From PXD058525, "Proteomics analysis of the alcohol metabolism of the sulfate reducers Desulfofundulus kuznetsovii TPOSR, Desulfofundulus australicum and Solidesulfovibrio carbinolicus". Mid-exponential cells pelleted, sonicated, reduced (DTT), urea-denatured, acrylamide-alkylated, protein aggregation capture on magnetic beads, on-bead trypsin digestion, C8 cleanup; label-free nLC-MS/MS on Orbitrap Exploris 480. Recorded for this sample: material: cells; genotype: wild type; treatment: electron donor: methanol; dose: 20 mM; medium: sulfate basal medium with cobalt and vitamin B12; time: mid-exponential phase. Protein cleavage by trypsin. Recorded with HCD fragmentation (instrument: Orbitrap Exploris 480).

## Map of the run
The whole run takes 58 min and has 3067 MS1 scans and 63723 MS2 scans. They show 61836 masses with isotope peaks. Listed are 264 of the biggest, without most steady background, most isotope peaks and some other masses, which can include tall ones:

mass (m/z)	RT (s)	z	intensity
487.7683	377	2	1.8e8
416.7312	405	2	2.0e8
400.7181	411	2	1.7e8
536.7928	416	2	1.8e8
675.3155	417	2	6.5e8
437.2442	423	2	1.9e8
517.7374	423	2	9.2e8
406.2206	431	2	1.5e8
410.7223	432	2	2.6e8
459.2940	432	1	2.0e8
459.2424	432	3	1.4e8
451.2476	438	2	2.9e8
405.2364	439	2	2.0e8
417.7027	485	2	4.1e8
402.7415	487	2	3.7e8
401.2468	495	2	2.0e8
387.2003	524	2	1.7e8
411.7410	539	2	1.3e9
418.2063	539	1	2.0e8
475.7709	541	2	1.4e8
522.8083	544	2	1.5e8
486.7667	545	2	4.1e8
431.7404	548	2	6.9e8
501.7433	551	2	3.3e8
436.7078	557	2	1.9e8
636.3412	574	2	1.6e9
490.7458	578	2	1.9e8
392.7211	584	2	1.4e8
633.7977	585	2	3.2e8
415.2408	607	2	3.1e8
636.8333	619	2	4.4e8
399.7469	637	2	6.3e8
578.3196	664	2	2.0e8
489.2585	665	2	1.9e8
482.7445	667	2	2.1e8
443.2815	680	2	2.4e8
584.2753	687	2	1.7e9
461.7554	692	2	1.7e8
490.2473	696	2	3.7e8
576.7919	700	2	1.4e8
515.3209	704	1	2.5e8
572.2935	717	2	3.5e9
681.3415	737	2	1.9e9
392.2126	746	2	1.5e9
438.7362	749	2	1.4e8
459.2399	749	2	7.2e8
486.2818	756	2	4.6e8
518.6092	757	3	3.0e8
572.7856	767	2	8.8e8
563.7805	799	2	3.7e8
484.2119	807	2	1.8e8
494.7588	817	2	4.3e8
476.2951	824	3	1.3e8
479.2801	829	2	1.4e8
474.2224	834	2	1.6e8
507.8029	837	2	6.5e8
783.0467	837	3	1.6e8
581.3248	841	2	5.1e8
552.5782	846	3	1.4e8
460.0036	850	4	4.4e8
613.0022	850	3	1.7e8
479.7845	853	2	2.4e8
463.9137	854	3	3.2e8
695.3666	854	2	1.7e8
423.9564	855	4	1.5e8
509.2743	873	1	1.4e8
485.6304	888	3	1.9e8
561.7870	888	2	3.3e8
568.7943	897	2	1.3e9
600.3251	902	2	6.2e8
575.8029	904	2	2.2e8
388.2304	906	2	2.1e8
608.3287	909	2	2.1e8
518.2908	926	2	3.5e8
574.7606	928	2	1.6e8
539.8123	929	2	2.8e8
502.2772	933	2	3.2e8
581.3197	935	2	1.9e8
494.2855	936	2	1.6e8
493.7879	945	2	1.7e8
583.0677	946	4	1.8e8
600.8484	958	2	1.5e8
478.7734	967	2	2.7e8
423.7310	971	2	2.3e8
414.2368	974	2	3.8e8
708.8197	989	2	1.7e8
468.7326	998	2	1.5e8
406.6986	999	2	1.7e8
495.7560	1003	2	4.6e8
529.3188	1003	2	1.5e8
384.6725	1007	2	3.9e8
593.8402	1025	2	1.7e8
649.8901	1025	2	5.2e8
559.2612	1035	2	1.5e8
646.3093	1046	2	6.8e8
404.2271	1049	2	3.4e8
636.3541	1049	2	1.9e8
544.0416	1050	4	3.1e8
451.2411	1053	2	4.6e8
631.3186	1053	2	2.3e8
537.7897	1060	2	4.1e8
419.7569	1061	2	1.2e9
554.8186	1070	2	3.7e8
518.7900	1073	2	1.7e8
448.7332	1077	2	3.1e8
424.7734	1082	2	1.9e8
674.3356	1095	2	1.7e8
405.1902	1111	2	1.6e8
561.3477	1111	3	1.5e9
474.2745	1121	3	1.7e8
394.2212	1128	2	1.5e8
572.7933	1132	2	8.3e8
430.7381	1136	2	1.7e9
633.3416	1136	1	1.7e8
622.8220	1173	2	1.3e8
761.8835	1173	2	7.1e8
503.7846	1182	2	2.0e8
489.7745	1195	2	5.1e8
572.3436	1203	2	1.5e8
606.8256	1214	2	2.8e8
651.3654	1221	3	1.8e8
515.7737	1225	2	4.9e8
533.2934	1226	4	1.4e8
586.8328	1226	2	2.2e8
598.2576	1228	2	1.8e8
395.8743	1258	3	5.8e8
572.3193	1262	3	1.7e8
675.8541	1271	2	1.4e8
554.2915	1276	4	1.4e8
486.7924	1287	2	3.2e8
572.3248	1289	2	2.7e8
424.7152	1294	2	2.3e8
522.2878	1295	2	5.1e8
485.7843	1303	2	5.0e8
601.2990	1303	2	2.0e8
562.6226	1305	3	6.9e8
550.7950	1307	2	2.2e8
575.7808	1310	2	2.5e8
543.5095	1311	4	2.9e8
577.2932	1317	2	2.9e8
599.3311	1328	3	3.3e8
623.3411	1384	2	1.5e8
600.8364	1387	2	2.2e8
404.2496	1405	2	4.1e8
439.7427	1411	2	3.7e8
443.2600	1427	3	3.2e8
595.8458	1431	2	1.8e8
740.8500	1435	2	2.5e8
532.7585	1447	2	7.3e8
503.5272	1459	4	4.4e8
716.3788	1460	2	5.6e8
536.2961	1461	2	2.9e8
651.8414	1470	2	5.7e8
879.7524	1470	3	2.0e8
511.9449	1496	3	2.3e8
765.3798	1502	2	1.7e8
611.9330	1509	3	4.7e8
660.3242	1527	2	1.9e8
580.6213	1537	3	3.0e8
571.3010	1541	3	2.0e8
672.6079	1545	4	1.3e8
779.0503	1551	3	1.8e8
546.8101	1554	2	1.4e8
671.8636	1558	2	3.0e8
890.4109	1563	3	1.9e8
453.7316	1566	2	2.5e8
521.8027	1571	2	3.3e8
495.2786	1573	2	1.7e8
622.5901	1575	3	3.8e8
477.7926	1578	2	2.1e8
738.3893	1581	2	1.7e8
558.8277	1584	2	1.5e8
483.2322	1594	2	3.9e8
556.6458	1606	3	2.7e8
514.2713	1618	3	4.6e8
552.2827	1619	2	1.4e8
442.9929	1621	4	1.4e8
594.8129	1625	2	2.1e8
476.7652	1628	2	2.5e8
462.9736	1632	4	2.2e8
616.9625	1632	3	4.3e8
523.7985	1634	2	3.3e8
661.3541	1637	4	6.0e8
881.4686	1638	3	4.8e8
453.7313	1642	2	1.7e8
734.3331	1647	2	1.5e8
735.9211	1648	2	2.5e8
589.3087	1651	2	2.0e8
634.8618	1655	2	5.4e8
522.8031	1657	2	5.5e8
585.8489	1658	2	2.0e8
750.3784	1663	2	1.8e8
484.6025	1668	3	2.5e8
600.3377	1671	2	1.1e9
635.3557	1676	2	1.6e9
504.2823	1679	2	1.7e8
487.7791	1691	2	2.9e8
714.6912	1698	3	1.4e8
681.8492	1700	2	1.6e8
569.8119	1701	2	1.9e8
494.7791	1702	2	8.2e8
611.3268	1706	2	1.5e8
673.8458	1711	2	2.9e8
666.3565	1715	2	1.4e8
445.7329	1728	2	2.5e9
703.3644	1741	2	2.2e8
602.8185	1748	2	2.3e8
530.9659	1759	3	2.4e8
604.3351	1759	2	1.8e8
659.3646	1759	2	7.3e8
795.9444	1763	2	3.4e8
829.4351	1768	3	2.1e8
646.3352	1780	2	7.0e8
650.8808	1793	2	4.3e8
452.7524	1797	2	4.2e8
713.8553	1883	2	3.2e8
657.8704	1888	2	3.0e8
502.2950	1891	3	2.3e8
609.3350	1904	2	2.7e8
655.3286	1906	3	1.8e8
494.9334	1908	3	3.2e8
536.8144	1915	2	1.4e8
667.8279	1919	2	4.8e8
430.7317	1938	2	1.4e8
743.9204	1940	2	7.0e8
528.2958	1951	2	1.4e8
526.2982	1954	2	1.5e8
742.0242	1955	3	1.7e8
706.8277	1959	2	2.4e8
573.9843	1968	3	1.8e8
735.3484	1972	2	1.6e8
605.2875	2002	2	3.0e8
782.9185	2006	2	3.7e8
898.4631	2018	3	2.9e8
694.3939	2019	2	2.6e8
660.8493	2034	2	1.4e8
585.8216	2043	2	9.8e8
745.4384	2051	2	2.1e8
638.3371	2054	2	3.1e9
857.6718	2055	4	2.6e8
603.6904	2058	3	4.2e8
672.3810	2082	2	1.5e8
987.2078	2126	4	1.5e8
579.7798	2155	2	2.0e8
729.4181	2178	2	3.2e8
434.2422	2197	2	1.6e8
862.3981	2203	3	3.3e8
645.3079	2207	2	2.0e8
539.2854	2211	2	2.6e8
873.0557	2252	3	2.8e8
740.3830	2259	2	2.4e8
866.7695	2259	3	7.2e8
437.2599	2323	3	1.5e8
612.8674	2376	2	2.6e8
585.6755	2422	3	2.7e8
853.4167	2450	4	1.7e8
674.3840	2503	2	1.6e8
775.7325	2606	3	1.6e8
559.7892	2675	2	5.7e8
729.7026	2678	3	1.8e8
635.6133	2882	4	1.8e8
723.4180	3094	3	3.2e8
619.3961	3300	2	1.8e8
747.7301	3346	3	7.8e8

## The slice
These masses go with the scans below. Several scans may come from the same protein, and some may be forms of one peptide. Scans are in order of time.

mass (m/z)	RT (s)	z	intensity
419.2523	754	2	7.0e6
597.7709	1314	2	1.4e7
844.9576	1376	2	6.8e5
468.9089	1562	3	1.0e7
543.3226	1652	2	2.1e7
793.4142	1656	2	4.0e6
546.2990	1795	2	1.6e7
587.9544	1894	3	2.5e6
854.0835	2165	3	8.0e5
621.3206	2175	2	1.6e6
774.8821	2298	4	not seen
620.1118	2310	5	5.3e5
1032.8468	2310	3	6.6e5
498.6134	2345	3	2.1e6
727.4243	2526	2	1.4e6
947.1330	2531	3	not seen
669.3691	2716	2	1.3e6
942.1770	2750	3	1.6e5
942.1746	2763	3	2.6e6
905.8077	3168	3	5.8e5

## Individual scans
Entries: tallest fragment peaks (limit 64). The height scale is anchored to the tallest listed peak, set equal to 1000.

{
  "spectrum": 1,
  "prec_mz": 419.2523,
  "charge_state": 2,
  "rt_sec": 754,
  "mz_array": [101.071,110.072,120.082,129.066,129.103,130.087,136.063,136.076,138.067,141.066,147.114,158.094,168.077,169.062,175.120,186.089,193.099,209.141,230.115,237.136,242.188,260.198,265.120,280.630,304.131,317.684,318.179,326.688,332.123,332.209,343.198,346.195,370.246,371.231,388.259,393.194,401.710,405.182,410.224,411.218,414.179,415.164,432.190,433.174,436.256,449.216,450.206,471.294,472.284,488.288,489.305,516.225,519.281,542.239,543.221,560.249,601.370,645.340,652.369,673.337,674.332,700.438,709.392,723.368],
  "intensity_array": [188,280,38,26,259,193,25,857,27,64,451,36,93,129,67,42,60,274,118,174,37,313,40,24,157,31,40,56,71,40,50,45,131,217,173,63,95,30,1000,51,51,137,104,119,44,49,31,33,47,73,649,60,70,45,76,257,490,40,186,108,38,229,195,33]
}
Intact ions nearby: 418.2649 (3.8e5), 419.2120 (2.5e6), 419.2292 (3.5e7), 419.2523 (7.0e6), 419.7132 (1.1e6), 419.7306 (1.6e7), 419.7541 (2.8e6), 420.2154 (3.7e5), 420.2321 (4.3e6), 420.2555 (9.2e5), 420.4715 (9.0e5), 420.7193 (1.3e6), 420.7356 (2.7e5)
Call: HVLLAER (prob. 75%); or none of these (prob. 25%)
Labelled peaks: y5+ 601.370, imm. H 110.072, a2+ 209.141, y6+ 700.438, b2+ 237.136, y4+ 488.288, y1+ 175.120, b3-H2O+ 332.209, y1-NH3+ 158.094
Likely interfering peptide: QGYTQLK [z=2] - y1+ 147.114, b2+ 186.089, y2+ 260.198, y3+ 388.259, y4+ 489.305, y5+ 652.369, y6+ 709.392

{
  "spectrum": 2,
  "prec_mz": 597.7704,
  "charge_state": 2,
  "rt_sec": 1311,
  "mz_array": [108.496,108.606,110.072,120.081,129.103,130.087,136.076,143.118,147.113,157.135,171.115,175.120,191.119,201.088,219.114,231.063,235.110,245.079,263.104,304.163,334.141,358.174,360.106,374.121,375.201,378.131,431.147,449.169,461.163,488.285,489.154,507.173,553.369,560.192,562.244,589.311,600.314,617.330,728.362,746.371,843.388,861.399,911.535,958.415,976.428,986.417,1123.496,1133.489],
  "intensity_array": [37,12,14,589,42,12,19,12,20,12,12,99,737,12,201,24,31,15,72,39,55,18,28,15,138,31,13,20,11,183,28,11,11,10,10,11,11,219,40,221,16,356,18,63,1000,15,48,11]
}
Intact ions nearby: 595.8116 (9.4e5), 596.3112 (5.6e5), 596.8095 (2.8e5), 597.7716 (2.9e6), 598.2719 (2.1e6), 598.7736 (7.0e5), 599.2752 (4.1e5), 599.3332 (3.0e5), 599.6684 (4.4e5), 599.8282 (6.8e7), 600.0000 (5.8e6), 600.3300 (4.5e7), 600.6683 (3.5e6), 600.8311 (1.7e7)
Call: AFDDEELAER (prob. 99%)
Labelled peaks: y8+ 976.428, a2+ 191.119, imm. F 120.081, y7+ 861.399, y6+ 746.371, y5+ 617.330, b2+ 219.114, y4+ 488.285, y3+ 375.201, y1+ 175.120, internal FD 263.104, y8-H2O+ 958.415, b3+ 334.141, y9+ 1123.496, y6-H2O+ 728.362, y2+ 304.163, internal FDD 378.131, internal FD-CO 235.110, internal DDE 360.106, internal DD 231.063, b4+ 449.169, y3-NH3+ 358.174, y7-H2O+ 843.388, internal DE 245.079, internal DEE 374.121, internal AE 201.088, internal FDDE 507.173

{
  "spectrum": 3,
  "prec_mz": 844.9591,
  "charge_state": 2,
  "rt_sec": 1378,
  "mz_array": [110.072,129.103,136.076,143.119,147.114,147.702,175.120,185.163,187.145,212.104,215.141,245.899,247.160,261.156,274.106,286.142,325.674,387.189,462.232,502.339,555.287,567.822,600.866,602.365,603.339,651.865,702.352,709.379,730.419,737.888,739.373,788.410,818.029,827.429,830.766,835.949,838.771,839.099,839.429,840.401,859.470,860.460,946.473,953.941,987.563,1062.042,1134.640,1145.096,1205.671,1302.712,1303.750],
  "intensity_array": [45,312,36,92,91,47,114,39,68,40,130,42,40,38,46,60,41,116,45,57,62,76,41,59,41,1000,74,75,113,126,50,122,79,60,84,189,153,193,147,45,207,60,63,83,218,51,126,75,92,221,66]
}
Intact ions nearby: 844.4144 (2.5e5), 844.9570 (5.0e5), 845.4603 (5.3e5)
Call: LTGDPAFKEQATALAR (prob. 99%)
Labelled peaks: y12++ 651.865, y12+ 1302.712, y9+ 987.563, y8+ 859.470, prec-H2O++ 835.949, b2+ 215.141, y14++ 737.888, y10+ 1134.640, y15++ 788.410, b4+ 387.189, y1+ 175.120, y7+ 730.419, y11+ 1205.671, y10++ 567.822, y13++ 709.379, b7+ 702.352, a2+ 187.145, b6+ 555.287, y6+ 602.365, internal TGD 274.106, y11++ 603.339

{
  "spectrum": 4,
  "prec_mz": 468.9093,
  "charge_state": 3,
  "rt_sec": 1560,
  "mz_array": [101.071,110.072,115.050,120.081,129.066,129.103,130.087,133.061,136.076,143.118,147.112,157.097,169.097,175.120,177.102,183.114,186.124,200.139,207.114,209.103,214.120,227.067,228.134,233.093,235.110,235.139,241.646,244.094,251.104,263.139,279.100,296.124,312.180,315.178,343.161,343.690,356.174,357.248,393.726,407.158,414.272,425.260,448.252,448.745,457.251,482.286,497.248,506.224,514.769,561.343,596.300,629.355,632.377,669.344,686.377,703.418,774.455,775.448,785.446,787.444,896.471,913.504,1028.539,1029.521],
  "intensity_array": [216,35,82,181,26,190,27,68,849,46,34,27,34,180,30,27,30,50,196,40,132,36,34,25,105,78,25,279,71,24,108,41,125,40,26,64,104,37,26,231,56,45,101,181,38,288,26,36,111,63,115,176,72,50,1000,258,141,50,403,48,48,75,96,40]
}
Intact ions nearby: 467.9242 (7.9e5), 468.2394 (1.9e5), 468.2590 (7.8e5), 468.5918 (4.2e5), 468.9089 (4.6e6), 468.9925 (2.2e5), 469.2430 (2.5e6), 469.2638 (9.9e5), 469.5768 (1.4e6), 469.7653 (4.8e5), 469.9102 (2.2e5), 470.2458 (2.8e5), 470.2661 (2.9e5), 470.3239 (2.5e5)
Call: GGVYDQVGFGLHR (prob. 99%)
Labelled peaks: y6+ 686.377, imm. Y 136.076, y7+ 785.446, y4+ 482.286, internal DQ 244.094, internal YDQ 407.158, imm. Q 101.071, internal GV-CO 129.103, y8-NH3++ 448.745, imm. F 120.081, y1+ 175.120, y5+ 629.355, b3+ 214.120, y2+ 312.180, y10++ 596.300, y9++ 514.769, internal YD 279.100, y9+ 1028.539, b2+ 115.050, y8+ 913.504, internal YD-CO 251.104, y6++ 343.690, internal QV-CO 200.139, y6-NH3+ 669.344, y8-NH3+ 896.471, y3+ 425.260, y5++ 315.178, y8++ 457.251, internal VYDQ 506.224, imm. H 110.072, internal QV 228.134, a3+ 186.124, internal GV 157.097, internal DQV 343.161, y4++ 241.646, internal VY 263.139

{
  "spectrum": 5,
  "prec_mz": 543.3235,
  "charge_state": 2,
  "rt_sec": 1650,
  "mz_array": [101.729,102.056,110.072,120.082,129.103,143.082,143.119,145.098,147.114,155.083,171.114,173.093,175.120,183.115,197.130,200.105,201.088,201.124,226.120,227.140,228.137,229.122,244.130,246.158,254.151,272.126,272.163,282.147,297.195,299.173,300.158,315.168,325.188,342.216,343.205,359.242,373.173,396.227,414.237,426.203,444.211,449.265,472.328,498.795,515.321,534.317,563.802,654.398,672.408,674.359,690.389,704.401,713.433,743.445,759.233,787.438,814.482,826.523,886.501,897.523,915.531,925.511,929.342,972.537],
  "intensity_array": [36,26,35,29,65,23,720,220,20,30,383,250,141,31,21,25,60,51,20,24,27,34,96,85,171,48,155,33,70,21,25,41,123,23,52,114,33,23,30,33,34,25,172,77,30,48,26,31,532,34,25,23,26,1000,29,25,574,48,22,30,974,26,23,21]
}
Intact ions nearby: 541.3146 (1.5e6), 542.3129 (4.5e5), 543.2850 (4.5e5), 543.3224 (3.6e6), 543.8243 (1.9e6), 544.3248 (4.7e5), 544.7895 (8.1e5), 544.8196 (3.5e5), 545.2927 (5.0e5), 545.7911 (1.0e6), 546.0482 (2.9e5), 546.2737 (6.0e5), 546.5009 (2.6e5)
Call: AVTAAEALLAR (prob. 99%)
Labelled peaks: y7+ 743.445, y9+ 915.531, a2+ 143.119, y8+ 814.482, y6+ 672.408, b2+ 171.114, internal TA 173.093, internal TA-CO 145.098, y4+ 472.328, b3-H2O+ 254.151, b3+ 272.163, y1+ 175.120, b4-H2O+ 325.188, y3+ 359.242, internal TAA 244.130, y2+ 246.158, y10-H2O++ 498.795, internal AE 201.088, internal VT 201.124, internal AAE 272.126, prec-H2O++ 534.317, internal TAAE 373.173, y6-H2O+ 654.398, internal VT-H2O 183.115, b5+ 414.237, internal TA-H2O 155.083, y9-H2O+ 897.523, imm. E 102.056, y9-H2O++ 449.265, b5-H2O+ 396.227, y3-NH3+ 342.216, internal AA 143.082, internal TAA-H2O 226.120

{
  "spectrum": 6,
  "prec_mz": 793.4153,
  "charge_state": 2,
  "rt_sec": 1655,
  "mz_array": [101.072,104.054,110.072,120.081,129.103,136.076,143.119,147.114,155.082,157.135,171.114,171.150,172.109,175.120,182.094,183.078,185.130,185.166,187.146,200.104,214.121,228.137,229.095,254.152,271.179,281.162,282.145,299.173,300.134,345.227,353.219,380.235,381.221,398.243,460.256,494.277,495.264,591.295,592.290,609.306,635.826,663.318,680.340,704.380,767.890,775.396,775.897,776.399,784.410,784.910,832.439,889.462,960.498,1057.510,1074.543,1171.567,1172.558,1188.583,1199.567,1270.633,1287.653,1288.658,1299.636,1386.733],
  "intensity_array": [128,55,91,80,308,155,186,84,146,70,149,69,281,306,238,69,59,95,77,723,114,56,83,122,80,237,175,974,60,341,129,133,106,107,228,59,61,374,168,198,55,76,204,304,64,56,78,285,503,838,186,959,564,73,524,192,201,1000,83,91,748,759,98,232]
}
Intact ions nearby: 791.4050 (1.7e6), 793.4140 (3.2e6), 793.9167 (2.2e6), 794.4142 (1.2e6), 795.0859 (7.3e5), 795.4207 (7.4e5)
Call: QAVVNNAGQIMDAVR (prob. 99%)
Labelled peaks: y11+ 1188.583, b3+ 299.173, y8+ 889.462, prec-H2O++ isotope 784.910, y12+ isotope 1288.658, y12+ 1287.653, b2+ 200.104, y9+ 960.498, y10+ 1074.543, prec-H2O++ 784.410, y5+ 591.295, y3+ 345.227, y1+ 175.120, y6+ 704.380, a2+ 172.109, b2-H2O+ 182.094, b3-H2O+ 281.162, y13+ 1386.733, y4+ 460.256, b7-NH3+ 680.340, b6-NH3+ 609.306, y11-NH3+ 1171.567, y7+ 832.439, internal AV-CO 143.119, b3-NH3+ 282.145, internal AV 171.114, b4-H2O+ 380.235, a1+ 101.072, internal VN 214.121, b4+ 398.243, y12-NH3+ 1270.633, internal NN 229.095, a3+ 271.179, y10-NH3+ 1057.510, b2-NH3+ 183.078, internal NNA 300.134, b5-H2O+ 494.277, imm. M 104.054

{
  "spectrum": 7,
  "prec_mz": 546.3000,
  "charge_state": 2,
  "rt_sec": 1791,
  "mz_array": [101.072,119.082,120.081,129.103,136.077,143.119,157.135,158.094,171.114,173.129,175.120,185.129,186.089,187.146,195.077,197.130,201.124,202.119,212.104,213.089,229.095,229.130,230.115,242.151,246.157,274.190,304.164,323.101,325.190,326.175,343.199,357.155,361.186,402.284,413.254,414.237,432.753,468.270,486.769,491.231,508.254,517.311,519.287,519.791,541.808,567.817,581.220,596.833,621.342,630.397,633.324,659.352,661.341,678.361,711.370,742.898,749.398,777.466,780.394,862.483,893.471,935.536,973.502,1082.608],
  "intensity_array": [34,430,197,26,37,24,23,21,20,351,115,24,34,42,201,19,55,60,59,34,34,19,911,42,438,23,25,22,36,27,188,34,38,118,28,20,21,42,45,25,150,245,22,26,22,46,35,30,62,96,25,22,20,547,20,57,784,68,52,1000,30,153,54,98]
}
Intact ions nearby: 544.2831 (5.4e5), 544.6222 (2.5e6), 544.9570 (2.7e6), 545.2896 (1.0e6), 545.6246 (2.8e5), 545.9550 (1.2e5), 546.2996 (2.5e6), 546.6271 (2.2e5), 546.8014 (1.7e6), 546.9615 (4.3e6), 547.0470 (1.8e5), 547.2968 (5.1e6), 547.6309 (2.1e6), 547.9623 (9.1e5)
Call: TQLAGIFDAR (prob. 99%)
Labelled peaks: y8+ 862.483, b2+ 230.115, y7+ 749.398, y6+ 678.361, y2+ 246.157, imm. F 120.081, b3+ 343.199, y4+ 508.254, y1+ 175.120, y5+ 621.342, a2+ 202.119, b2-H2O+ 212.104, y9-H2O++ 486.769, internal QL 242.151, y3+ 361.186, b3-H2O+ 325.190, imm. Q 101.072, b2-NH3+ 213.089, b3-NH3+ 326.175, y4-NH3+ 491.231, internal GI-CO 143.119, internal LA 185.129, internal LA-CO 157.135, y1-NH3+ 158.094, b4+ 414.237, internal GI 171.114, y2-NH3+ 229.130
Likely interfering peptide: SLNNQFASFIDKVR [z=3] - b2+ 201.124, y2+ 274.190, y3+ 402.284, y4+ 517.311, y5+ 630.397, y6+ 777.466, y8+ 935.536, y9+ 1082.608

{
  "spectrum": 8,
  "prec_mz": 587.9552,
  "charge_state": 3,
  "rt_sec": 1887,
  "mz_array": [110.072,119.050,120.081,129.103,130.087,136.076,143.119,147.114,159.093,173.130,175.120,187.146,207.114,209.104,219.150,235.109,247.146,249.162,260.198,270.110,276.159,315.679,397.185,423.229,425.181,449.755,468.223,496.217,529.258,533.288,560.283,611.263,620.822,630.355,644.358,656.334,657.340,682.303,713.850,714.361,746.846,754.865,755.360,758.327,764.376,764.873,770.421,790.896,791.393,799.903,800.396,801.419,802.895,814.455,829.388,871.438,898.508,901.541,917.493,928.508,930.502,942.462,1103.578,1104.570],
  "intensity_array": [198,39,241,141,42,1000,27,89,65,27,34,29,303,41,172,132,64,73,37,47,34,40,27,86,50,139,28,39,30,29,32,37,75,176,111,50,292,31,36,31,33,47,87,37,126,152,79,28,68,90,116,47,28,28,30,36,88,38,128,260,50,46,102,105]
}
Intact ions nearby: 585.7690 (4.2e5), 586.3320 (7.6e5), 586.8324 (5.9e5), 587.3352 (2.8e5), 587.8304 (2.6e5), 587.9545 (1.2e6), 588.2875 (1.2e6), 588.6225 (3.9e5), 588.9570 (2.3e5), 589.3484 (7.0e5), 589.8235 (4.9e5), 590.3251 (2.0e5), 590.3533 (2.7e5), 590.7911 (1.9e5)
Call: YATDAHWFLPHFEK (prob. 99%)
Labelled peaks: imm. Y 136.076, a2+ 207.114, y5+ 657.340, imm. F 120.081, imm. H 110.072, y12++ isotope 764.873, y1-H2O+ 129.103, b2+ 235.109, y7+ 917.493, y12++ 764.376, y8+ 1103.578, y13++ 799.903, y1+ 147.114, y12-H2O++ 755.360, y3+ 423.229, y6+ 770.421, y9++ 620.822, y13-NH3++ 791.393, imm. W 159.093, internal TDAH 425.181, y10++ 656.334, y1-NH3+ 130.087, internal AH 209.104, y11++ 713.850, y2+ 276.159, y4+ 560.283, y13-H2O++ 790.896

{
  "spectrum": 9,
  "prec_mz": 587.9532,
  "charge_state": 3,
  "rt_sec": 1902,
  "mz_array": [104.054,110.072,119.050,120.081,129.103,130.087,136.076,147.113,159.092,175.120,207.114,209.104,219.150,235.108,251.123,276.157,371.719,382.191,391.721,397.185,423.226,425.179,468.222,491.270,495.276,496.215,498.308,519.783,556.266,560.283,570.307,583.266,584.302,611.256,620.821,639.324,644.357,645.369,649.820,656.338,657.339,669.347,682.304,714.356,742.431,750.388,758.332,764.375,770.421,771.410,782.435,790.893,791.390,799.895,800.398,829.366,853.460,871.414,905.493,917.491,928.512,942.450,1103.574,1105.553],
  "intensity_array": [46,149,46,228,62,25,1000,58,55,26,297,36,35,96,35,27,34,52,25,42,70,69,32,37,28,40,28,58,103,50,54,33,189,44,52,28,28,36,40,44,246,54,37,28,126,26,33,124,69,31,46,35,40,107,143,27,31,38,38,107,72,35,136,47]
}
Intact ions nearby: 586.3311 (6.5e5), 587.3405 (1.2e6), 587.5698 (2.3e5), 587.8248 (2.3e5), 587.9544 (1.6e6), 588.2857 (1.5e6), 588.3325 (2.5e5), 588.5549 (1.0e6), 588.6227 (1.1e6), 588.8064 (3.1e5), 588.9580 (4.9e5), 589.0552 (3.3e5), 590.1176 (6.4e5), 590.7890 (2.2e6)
The same precursor as scan 8 and at about the same time. Recurring here: that scan's y5+, y6+, y7+, y8+, y9++, y10++, y12++ and y13++.
Call: YATDAHWFLPHFEK (prob. 99%)
Labelled peaks: imm. Y 136.076, a2+ 207.114, y5+ 657.339, imm. F 120.081, internal HWFL 584.302, imm. H 110.072, y13++ isotope 800.398, y8+ 1103.574, y12++ 764.375, y13++ 799.895, y7+ 917.491, b2+ 235.108, y3+ 423.226, internal TDAH 425.179, y6+ 770.421, y1-H2O+ 129.103, y1+ 147.113, imm. W 159.092, y9++ 620.821, internal PHF 382.191, y4+ 560.283, y10++ 656.338, y13-H2O++ isotope 791.390, internal AH 209.104, y13-H2O++ 790.893, y5-H2O+ 639.324, internal FLPH 495.276, y2+ 276.157, y1-NH3+ 130.087

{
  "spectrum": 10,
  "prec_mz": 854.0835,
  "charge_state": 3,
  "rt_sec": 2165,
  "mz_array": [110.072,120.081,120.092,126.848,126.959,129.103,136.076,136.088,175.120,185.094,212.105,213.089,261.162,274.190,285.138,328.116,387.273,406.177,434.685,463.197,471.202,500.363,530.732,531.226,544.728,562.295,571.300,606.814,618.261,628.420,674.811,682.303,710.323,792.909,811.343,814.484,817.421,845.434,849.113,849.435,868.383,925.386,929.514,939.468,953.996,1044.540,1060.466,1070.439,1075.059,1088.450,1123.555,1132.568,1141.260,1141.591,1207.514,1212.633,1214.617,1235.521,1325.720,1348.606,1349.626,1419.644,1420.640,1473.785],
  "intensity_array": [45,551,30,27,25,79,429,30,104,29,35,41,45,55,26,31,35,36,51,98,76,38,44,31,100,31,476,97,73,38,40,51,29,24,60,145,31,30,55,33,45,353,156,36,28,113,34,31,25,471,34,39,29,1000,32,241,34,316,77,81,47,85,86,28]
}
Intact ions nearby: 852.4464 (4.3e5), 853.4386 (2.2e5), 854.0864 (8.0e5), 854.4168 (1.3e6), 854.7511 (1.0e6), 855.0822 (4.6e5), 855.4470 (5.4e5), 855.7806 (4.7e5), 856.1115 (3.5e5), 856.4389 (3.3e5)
Call: HFADPNEGGYFLAPDDGEQLLVR (prob. 99%)
Labelled peaks: y10+ 1141.591, imm. F 120.081, y10++ 571.300, b10+ 1088.450, imm. Y 136.076, b9+ 925.386, b11+ 1235.521, y11+ 1212.633, y8+ 929.514, y7+ 814.484, y9+ 1044.540, y1+ 175.120, b10++ 544.728, b9++ 463.197, y11++ 606.814, b13+ isotope 1420.640, b13+ 1419.644, b12+ 1348.606, y12+ 1325.720, b4+ 471.202, b11++ 618.261, b7+ 811.343, y2+ 274.190, b6+ 682.303, b8++ 434.685, imm. H 110.072, internal FL 261.162, internal DP 213.089, b12++ 674.811, y4+ 500.363, y5+ 628.420, b7++ 406.177, internal PN 212.105, y3+ 387.273, internal PDD 328.116, y10-H2O++ 562.295, b10-H2O+ 1070.439, internal DP-CO 185.094, b13++ 710.323, b2+ 285.138

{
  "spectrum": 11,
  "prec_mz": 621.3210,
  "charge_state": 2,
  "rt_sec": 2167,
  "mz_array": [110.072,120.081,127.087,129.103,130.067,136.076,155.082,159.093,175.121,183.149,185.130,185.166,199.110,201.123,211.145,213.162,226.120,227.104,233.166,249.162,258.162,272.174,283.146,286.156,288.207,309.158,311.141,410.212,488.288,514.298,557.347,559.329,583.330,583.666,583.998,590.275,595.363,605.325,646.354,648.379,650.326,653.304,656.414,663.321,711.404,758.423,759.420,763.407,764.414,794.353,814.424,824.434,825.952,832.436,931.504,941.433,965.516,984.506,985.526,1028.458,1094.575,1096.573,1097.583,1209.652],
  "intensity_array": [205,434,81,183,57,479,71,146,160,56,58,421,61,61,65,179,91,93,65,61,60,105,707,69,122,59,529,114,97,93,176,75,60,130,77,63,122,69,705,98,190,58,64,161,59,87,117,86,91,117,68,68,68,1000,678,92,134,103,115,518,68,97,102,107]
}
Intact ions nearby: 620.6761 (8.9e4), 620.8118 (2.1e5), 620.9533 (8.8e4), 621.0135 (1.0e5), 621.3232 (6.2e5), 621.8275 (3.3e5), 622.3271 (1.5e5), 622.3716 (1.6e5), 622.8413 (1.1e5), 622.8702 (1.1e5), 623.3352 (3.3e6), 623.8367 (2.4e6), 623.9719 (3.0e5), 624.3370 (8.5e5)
Call: FYVWSAAELR (prob. 99%)
Labelled peaks: y7+ 832.436, a2+ 283.146, y6+ 646.354, y8+ 931.504, b2+ 311.141, imm. Y 136.076, imm. F 120.081, y1+ 175.121, imm. W 159.093, y2+ 288.207, b3+ 410.212, y4+ 488.288, y5+ 559.329, internal VW 286.156, y7-H2O+ 814.424, y9+ 1094.575, internal VW-CO 258.162

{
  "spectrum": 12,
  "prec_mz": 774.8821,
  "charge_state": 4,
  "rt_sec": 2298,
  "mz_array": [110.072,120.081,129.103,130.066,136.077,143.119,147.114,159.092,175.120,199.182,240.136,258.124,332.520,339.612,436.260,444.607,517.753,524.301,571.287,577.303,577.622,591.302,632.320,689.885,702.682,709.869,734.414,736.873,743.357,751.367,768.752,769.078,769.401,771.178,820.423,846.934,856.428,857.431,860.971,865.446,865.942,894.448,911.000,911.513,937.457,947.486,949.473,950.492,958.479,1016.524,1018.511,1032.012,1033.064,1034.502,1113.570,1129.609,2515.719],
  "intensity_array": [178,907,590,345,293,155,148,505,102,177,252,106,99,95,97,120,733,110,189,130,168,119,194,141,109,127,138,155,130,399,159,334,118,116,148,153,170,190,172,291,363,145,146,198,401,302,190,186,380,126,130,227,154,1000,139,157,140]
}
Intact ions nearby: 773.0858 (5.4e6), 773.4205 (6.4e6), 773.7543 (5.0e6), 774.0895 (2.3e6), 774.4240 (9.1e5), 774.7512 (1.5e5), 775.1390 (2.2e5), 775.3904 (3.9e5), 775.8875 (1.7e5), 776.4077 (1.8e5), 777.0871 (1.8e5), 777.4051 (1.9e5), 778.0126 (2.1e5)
Call: EKSPYLLQHAHNPVDWFPWGEEAFAK (prob. 90%)
Labelled peaks: y9+ 1034.502, imm. F 120.081, y9++ 517.753, y1-H2O+ 129.103, imm. W 159.092, y8+ 937.457, y7+ 751.367, b16++ 958.479, b15++ isotope 865.942, imm. Y 136.077, b15++ 865.446, b2-H2O+ 240.136, b17++ 1032.012, b16-H2O++ 949.473, imm. H 110.072, b15-H2O++ 856.428, y1+ 147.114, b15+++ 577.303, b12++ 709.869, y4+ 436.260

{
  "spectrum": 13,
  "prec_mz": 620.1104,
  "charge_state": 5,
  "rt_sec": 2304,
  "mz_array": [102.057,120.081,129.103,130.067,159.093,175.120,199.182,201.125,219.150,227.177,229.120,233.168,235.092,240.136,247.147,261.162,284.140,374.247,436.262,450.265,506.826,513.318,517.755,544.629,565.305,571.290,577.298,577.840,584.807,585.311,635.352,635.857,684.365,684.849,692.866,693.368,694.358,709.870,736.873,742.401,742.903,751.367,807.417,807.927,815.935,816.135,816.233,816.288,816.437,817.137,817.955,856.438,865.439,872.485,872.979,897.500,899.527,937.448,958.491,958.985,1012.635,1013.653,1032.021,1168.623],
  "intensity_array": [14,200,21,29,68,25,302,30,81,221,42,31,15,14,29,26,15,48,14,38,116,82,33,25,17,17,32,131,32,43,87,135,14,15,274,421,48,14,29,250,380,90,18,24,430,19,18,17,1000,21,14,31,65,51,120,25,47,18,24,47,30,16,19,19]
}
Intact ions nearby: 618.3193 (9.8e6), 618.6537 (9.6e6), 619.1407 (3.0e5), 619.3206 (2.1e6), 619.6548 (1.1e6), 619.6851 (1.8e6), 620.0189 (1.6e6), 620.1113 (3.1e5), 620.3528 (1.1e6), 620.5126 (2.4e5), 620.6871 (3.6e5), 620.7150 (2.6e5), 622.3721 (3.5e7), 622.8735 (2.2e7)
The same neutral mass as scan 12, at another charge and at about the same time. Recurring here: that scan's b15++, b15+++, b16++, b17++, y4+, y7+, y8+ and y9++.
Call: EKSPYLLQHAHNPVDWFPWGEEAFAK (prob. 90%)
Labelled peaks: imm. F 120.081, y7+ 751.367, imm. W 159.093, b15++ 865.439, b16++ isotope 958.985, y9++ 517.755, b15+++ 577.298, b15-H2O++ 856.438, y2-NH3+ 201.125, b14++ 807.927, b16++ 958.491, y1-H2O+ 129.103, b17++ 1032.021, y8+ 937.448, y5+ 565.305, b2-H2O+ 240.136, y4+ 436.262, b12++ 709.870, a1+ 102.057

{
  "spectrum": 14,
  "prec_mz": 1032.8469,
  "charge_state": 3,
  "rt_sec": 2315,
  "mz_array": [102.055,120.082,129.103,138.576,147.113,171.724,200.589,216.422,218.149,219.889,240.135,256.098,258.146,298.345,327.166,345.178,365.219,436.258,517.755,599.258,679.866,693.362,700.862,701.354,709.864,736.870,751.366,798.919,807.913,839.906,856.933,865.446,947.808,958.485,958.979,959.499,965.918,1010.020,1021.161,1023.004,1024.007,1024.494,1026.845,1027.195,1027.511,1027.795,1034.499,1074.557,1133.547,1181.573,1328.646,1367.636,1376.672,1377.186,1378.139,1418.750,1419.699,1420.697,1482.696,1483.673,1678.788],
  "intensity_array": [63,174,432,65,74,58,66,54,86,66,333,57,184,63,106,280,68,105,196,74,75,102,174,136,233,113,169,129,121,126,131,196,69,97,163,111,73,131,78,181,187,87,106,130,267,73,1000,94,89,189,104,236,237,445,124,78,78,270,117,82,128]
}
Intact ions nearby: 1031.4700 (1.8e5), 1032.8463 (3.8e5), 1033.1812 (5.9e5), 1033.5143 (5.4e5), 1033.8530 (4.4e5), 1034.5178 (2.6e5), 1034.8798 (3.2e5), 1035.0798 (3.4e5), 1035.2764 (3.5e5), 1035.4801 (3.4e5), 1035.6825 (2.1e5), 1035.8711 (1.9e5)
Same neutral mass as scan 13, at another charge and at about the same time. Recurring here: scan 13's b12++, b14++, b15++, b16++, y4+, y7+ and y9++.
Call: EKSPYLLQHAHNPVDWFPWGEEAFAK (prob. 99%)
Labelled peaks: y9+ 1034.499, y23++ isotope 1377.186, y1-H2O+ 129.103, b2-H2O+ 240.135, b3+ 345.178, y23++ 1376.672, y11+ 1367.636, b12++ 709.864, b15++ 865.446, y9++ 517.755, y10+ 1181.573, b2+ 258.146, b17-H2O++ 1023.004, imm. F 120.082, b12-H2O++ 700.862, y7+ 751.366, b16++ isotope 958.979, b6-NH3+ 701.354, b15-NH3++ 856.933, b14-H2O++ 798.919, y14+ 1678.788, y14++ 839.906, b14++ 807.913, y12+ 1482.696, prec-H2O+++ 1026.845, b3-H2O+ 327.166, y4+ 436.258, b16++ 958.485, y19++ 1133.547, y2+ 218.149, y1+ 147.113, y3+ 365.219, a1+ 102.055

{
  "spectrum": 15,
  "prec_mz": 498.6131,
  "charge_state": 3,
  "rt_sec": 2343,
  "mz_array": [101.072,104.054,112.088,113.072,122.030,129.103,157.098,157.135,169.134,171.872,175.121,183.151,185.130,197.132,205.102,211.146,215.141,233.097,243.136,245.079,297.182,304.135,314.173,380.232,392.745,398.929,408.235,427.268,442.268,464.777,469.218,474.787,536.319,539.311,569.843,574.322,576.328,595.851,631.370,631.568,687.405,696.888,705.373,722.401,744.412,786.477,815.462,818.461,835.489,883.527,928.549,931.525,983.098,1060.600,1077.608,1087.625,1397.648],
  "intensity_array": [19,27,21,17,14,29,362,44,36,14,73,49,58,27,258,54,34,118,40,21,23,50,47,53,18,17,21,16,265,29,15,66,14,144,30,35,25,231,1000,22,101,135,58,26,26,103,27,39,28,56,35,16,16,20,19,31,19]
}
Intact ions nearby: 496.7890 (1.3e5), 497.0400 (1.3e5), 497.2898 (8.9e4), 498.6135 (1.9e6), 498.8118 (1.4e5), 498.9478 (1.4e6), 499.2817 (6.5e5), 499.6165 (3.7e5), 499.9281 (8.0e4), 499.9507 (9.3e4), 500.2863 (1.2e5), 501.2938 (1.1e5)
Call: TMALEILEYVRR (prob. 99%)
Labelled peaks: y10++ 631.370, a2+ 205.102, y9++ 595.851, y8++ 539.311, y11++ 696.888, b2+ 233.097, y1+ 175.121, y7++ 474.787, y5-NH3+ 705.373, internal AL 185.130, b3+ 304.135, internal ALE 314.173, internal AL-CO 157.135, internal LE 243.136, y6-NH3+ 818.461, internal LE-CO 215.141, y6+ 835.489, imm. M 104.054, y5+ 722.401, y4-NH3+ 576.328, y4++ 297.182, imm. R-NH3 112.088, y8-NH3+ 1060.600, y8+ 1077.608

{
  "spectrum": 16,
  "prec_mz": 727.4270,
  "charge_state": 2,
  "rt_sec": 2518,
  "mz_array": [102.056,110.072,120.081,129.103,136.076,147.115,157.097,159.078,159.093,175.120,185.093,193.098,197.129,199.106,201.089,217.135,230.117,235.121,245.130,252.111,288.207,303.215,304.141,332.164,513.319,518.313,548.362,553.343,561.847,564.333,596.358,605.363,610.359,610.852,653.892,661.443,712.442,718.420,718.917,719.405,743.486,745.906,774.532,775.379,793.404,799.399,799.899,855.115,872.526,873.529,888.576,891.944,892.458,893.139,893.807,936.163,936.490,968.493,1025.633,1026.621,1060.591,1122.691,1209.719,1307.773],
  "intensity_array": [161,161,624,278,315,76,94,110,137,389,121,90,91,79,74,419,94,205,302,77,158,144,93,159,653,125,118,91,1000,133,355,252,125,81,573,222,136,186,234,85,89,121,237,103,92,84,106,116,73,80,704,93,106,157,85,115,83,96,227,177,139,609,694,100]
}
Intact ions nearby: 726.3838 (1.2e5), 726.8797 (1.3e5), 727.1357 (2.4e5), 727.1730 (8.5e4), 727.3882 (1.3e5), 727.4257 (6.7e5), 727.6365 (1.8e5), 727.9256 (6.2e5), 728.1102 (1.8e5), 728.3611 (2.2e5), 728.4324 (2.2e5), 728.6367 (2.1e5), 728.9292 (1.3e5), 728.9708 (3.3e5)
Call: FPSPHNLLFLLR (prob. 99%)
Labelled peaks: y9++ 561.847, y7+ 888.576, y10+ 1209.719, y8++ 513.319, imm. F 120.081, y9+ 1122.691, y11++ 653.892, a2+ 217.135, y1+ 175.120, y10-H2O++ 596.358, b2+ 245.130, y10++ 605.363, y6+ 774.532, prec-NH3++ 718.917, y8+ 1025.633, y5+ 661.443, internal PH 235.121, prec-H2O++ 718.420, imm. H 110.072, b3+ 332.164, y2+ 288.207, internal PS 185.093, y4+ 548.362, internal PS-CO 157.097, b7+ 793.404, internal HN 252.111

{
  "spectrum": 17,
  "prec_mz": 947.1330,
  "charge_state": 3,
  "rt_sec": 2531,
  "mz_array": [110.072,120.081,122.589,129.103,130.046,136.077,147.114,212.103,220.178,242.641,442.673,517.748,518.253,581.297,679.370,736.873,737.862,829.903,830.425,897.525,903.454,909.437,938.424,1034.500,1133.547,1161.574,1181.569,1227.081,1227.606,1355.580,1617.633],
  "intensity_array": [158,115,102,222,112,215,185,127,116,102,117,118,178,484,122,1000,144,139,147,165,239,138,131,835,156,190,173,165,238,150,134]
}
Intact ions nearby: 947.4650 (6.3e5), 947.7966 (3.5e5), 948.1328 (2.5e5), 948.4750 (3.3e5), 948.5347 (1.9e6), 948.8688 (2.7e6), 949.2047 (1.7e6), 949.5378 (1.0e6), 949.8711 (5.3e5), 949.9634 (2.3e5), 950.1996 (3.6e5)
Relative to scan 12, this peptide measures about 257.12 Da lighter. Shared peaks include that scan's y1+, y9+ and y9++. Moved by the same mass, divided by the ion's charge: that scan's b12++ to 581.297 (b10++ here), b15++ to 736.873 (b13++ here), b16++ to 829.903 (b14++ here), b17++ to 903.454 (b15++ here).
Call: SPYLLQHAHNPVDWFPWGEEAFAK (prob. 90%)
Labelled peaks: b13++ 736.873, y9+ 1034.500, b10++ 581.297, b15++ 903.454, y1-H2O+ 129.103, imm. Y 136.077, b10+ 1161.574, y1+ 147.114, y10+ 1181.569, imm. H 110.072, y19++ 1133.547, b14++ 829.903, internal NP 212.103, b12++ 679.370, y9++ 517.748, imm. F 120.081

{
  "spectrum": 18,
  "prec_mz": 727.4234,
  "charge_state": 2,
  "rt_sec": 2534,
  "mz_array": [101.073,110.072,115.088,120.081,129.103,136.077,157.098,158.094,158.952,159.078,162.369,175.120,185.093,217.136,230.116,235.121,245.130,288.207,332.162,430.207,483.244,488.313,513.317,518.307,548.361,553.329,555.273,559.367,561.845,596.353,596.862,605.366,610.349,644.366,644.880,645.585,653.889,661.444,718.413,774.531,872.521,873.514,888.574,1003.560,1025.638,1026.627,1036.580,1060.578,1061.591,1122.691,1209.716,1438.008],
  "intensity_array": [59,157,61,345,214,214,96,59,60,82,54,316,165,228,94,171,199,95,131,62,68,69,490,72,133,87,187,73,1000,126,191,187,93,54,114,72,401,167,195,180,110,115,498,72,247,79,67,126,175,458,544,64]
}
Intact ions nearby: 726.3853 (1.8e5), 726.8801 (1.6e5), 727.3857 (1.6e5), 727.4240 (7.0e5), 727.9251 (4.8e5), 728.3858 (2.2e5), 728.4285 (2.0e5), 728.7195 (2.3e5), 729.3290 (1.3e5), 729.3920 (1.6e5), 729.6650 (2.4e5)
The same precursor as scan 16 and at about the same time. The peaks in common include scan 16's y7+, y8+, y8++, y9+, y9++, y10+, y10++ and y11++.
Call: FPSPHNLLFLLR (prob. 99%)
Labelled peaks: y9++ 561.845, y10+ 1209.716, y7+ 888.574, y8++ 513.317, y9+ 1122.691, y11++ 653.889, imm. F 120.081, y1+ 175.120, y8+ 1025.638, a2+ 217.136, b2+ 245.130, prec-H2O++ 718.413, y10++ 605.366, y6+ 774.531, internal PH 235.121, y5+ 661.444, internal PS 185.093, imm. H 110.072, y4+ 548.361, b3+ 332.162, y10-H2O++ 596.353, y11-H2O++ 644.880, internal PS-CO 157.098, y2+ 288.207, y9-NH3++ 553.329, y1-NH3+ 158.094

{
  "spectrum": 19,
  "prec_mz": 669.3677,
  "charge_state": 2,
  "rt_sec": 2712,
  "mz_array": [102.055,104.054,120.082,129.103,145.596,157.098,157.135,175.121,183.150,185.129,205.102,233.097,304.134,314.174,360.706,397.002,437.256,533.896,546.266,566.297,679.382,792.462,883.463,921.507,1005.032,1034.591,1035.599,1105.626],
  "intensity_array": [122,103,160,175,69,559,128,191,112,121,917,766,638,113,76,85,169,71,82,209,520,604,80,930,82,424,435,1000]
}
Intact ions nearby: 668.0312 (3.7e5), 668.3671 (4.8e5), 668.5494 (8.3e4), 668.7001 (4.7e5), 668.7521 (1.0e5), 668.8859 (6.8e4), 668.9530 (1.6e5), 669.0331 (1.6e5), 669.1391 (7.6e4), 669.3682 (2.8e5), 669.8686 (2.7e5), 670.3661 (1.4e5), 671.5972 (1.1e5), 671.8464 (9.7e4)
Compared with scan 15, the neutral mass is about 156.10 Da lighter. Recurring here: that scan's b2+, b3+ and y1+. Shifted by that mass: that scan's y5+ to 566.297 (y4+ here), y6+ to 679.382 (y5+ here), y8+ to 921.507 (y7+ here).
Call: TMALEILEYVR (prob. 99%)
Labelled peaks: y9+ 1105.626, y7+ 921.507, a2+ 205.102, b2+ 233.097, b3+ 304.134, y6+ 792.462, y5+ 679.382, y8+ isotope 1035.599, y8+ 1034.591, y4+ 566.297, y1+ 175.121, y3+ 437.256, internal AL-CO 157.135, imm. E 102.055, internal AL 185.129, internal ALE 314.174, imm. M 104.054, b5+ 546.266, b8-H2O+ 883.463

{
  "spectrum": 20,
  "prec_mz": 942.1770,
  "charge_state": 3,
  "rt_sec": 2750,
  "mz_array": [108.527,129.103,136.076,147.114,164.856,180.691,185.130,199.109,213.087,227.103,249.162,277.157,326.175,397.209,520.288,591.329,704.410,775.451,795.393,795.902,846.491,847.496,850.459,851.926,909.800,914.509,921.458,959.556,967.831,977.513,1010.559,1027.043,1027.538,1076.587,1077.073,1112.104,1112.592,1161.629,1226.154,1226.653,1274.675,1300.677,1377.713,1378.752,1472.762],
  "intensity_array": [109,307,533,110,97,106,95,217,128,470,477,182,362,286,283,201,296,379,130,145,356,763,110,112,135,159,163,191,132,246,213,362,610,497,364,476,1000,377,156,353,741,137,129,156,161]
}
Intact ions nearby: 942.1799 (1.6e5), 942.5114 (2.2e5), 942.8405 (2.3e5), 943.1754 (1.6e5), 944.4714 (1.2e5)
Call: YLPEVAVVLRPDGDEPDIAALAPFTR (prob. 99%)
Labelled peaks: y24++ 1274.675, y19++ isotope 1027.538, imm. Y 136.076, y20++ 1076.587, a2+ 249.162, y21++ 1112.104, internal PE 227.103, y7+ 775.451, y22++ 1161.629, internal PEV 326.175, y19++ 1027.043, y8+ 846.491, y23++ isotope 1226.653, y6+ 704.410, internal PEVA 397.209, y4+ 520.288, y18++ 977.513, internal PE-CO 199.109, y5+ 591.329, y9+ 959.556, b2+ 277.157, y14+ 1472.762, y23++ 1226.154, y12+ 1300.677, internal PD 213.087, internal IA 185.130

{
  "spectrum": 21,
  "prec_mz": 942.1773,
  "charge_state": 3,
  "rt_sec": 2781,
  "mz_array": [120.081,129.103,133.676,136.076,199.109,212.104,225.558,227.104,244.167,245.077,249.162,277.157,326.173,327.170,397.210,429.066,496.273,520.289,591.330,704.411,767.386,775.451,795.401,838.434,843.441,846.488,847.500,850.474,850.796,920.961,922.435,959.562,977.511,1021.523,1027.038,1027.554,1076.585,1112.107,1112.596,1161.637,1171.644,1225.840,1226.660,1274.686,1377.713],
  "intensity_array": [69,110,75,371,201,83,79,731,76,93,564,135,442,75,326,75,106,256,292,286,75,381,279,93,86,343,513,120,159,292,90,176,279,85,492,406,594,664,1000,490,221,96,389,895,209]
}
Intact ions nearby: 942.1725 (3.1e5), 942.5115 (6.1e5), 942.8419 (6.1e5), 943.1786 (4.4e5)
The same precursor as scan 20. Shared peaks include scan 20's y8+, y9+, y18++, y19++, y20++, y21++, y22++ and y24++.
Call: YLPEVAVVLRPDGDEPDIAALAPFTR (prob. 99%)
Labelled peaks: y24++ 1274.686, internal PE 227.104, y21++ 1112.107, y20++ 1076.585, a2+ 249.162, y19++ 1027.038, y22++ 1161.637, internal PEV 326.173, y7+ 775.451, imm. Y 136.076, y8+ 846.488, internal PEVA 397.210, y17++ 920.961, y5+ 591.330, y6+ 704.411, y18++ 977.511, y4+ 520.289, y11+ 1171.644, internal PE-CO 199.109, y9+ 959.562, b2+ 277.157, internal DE 245.077, imm. F 120.081

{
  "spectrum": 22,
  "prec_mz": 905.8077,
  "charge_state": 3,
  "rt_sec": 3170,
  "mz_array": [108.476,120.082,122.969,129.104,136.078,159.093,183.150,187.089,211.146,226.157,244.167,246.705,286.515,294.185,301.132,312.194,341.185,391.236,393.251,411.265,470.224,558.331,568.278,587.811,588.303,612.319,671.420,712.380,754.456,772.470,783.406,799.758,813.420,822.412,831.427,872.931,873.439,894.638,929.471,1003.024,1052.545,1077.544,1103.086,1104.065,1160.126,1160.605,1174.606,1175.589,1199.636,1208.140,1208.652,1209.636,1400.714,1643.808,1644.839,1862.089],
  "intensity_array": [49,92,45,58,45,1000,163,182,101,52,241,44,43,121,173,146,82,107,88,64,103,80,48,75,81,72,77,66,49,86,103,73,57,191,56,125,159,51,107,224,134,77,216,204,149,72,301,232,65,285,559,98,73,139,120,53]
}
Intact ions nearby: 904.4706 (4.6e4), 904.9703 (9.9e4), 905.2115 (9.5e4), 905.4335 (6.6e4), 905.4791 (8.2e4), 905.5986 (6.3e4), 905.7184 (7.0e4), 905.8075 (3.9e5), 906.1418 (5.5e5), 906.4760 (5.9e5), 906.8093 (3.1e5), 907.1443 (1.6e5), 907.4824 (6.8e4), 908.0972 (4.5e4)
Call: GGWPLTVFLTPDKEPFFAGTYFPK (prob. 99%)
Labelled peaks: imm. W 159.093, y21++ isotope 1208.652, y10+ 1174.606, y21++ 1208.140, y2+ 244.167, y17++ 1003.024, y19++ 1103.086, y14++ 822.412, b3+ 301.132, internal PL-CO 183.150, y15++ isotope 873.439, internal PLT 312.194, y14+ 1643.808, y18++ 1052.545, y15++ 872.931, internal PLT-H2O 294.185, y16++ 929.471, y3+ 391.236, internal PDKE 470.224, y7+ 783.406, internal PL 211.146, imm. F 120.082, internal PDK 341.185, internal PLTVF 558.331, internal PLTVFL 671.420, y9+ 1077.544, y10++ 587.811, b6+ 612.319, y6+ 712.380, y21-NH3++ 1199.636, internal PLTV 411.265, y1-H2O+ 129.104, y2-H2O+ 226.157, imm. Y 136.078

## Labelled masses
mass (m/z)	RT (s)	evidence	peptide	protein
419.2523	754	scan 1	HVLLAER (uncertain)	Thioredoxin domain-containing protein (A0A4P6HKX5), if the peptide is right
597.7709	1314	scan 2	AFDDEELAER	Thioredoxin domain-containing protein (A0A4P6HKX5)
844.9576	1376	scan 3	LTGDPAFKEQATALAR	Thioredoxin domain-containing protein (A0A4P6HKX5)
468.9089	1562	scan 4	GGVYDQVGFGLHR	Thioredoxin domain-containing protein (A0A4P6HKX5)
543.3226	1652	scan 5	AVTAAEALLAR	Thioredoxin domain-containing protein (A0A4P6HKX5)
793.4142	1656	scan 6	QAVVNNAGQIMDAVR	Thioredoxin domain-containing protein (A0A4P6HKX5)
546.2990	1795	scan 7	TQLAGIFDAR	Thioredoxin domain-containing protein (A0A4P6HKX5)
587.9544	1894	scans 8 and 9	YATDAHWFLPHFEK	Thioredoxin domain-containing protein (A0A4P6HKX5)
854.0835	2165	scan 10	HFADPNEGGYFLAPDDGEQLLVR	Thioredoxin domain-containing protein (A0A4P6HKX5)
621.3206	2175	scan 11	FYVWSAAELR	Thioredoxin domain-containing protein (A0A4P6HKX5)
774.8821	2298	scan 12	EKSPYLLQHAHNPVDWFPWGEEAFAK	Thioredoxin domain-containing protein (A0A4P6HKX5)
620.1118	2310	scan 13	EKSPYLLQHAHNPVDWFPWGEEAFAK	Thioredoxin domain-containing protein (A0A4P6HKX5)
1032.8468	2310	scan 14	EKSPYLLQHAHNPVDWFPWGEEAFAK	Thioredoxin domain-containing protein (A0A4P6HKX5)
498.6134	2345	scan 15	TMALEILEYVRR	Thioredoxin domain-containing protein (A0A4P6HKX5)
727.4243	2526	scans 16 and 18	FPSPHNLLFLLR	Thioredoxin domain-containing protein (A0A4P6HKX5)
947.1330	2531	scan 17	SPYLLQHAHNPVDWFPWGEEAFAK	Thioredoxin domain-containing protein (A0A4P6HKX5)
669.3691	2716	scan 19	TMALEILEYVR	Thioredoxin domain-containing protein (A0A4P6HKX5)
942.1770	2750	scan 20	YLPEVAVVLRPDGDEPDIAALAPFTR	Thioredoxin domain-containing protein (A0A4P6HKX5)
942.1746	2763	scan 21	YLPEVAVVLRPDGDEPDIAALAPFTR	Thioredoxin domain-containing protein (A0A4P6HKX5)
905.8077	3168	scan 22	GGWPLTVFLTPDKEPFFAGTYFPK	Thioredoxin domain-containing protein (A0A4P6HKX5)

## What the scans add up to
- Scans 2, 3, 4, 5, 6, 7, 8, 9, 10, 11, 12, 13, 14, 15, 16, 17, 18, 19, 20, 21 and 22: 16 peptides of Thioredoxin domain-containing protein (C3Y92_11335, A0A4P6HKX5, Solidesulfovibrio carbinolicus). These scans cover residues 12-37, 106-129, 154-168, 192-201, 211-222, 246-272, 298-309, 333-342, 443-463, 522-544, 570-585 and 637-662 of its 697 residues. Scan 1 may belong here too.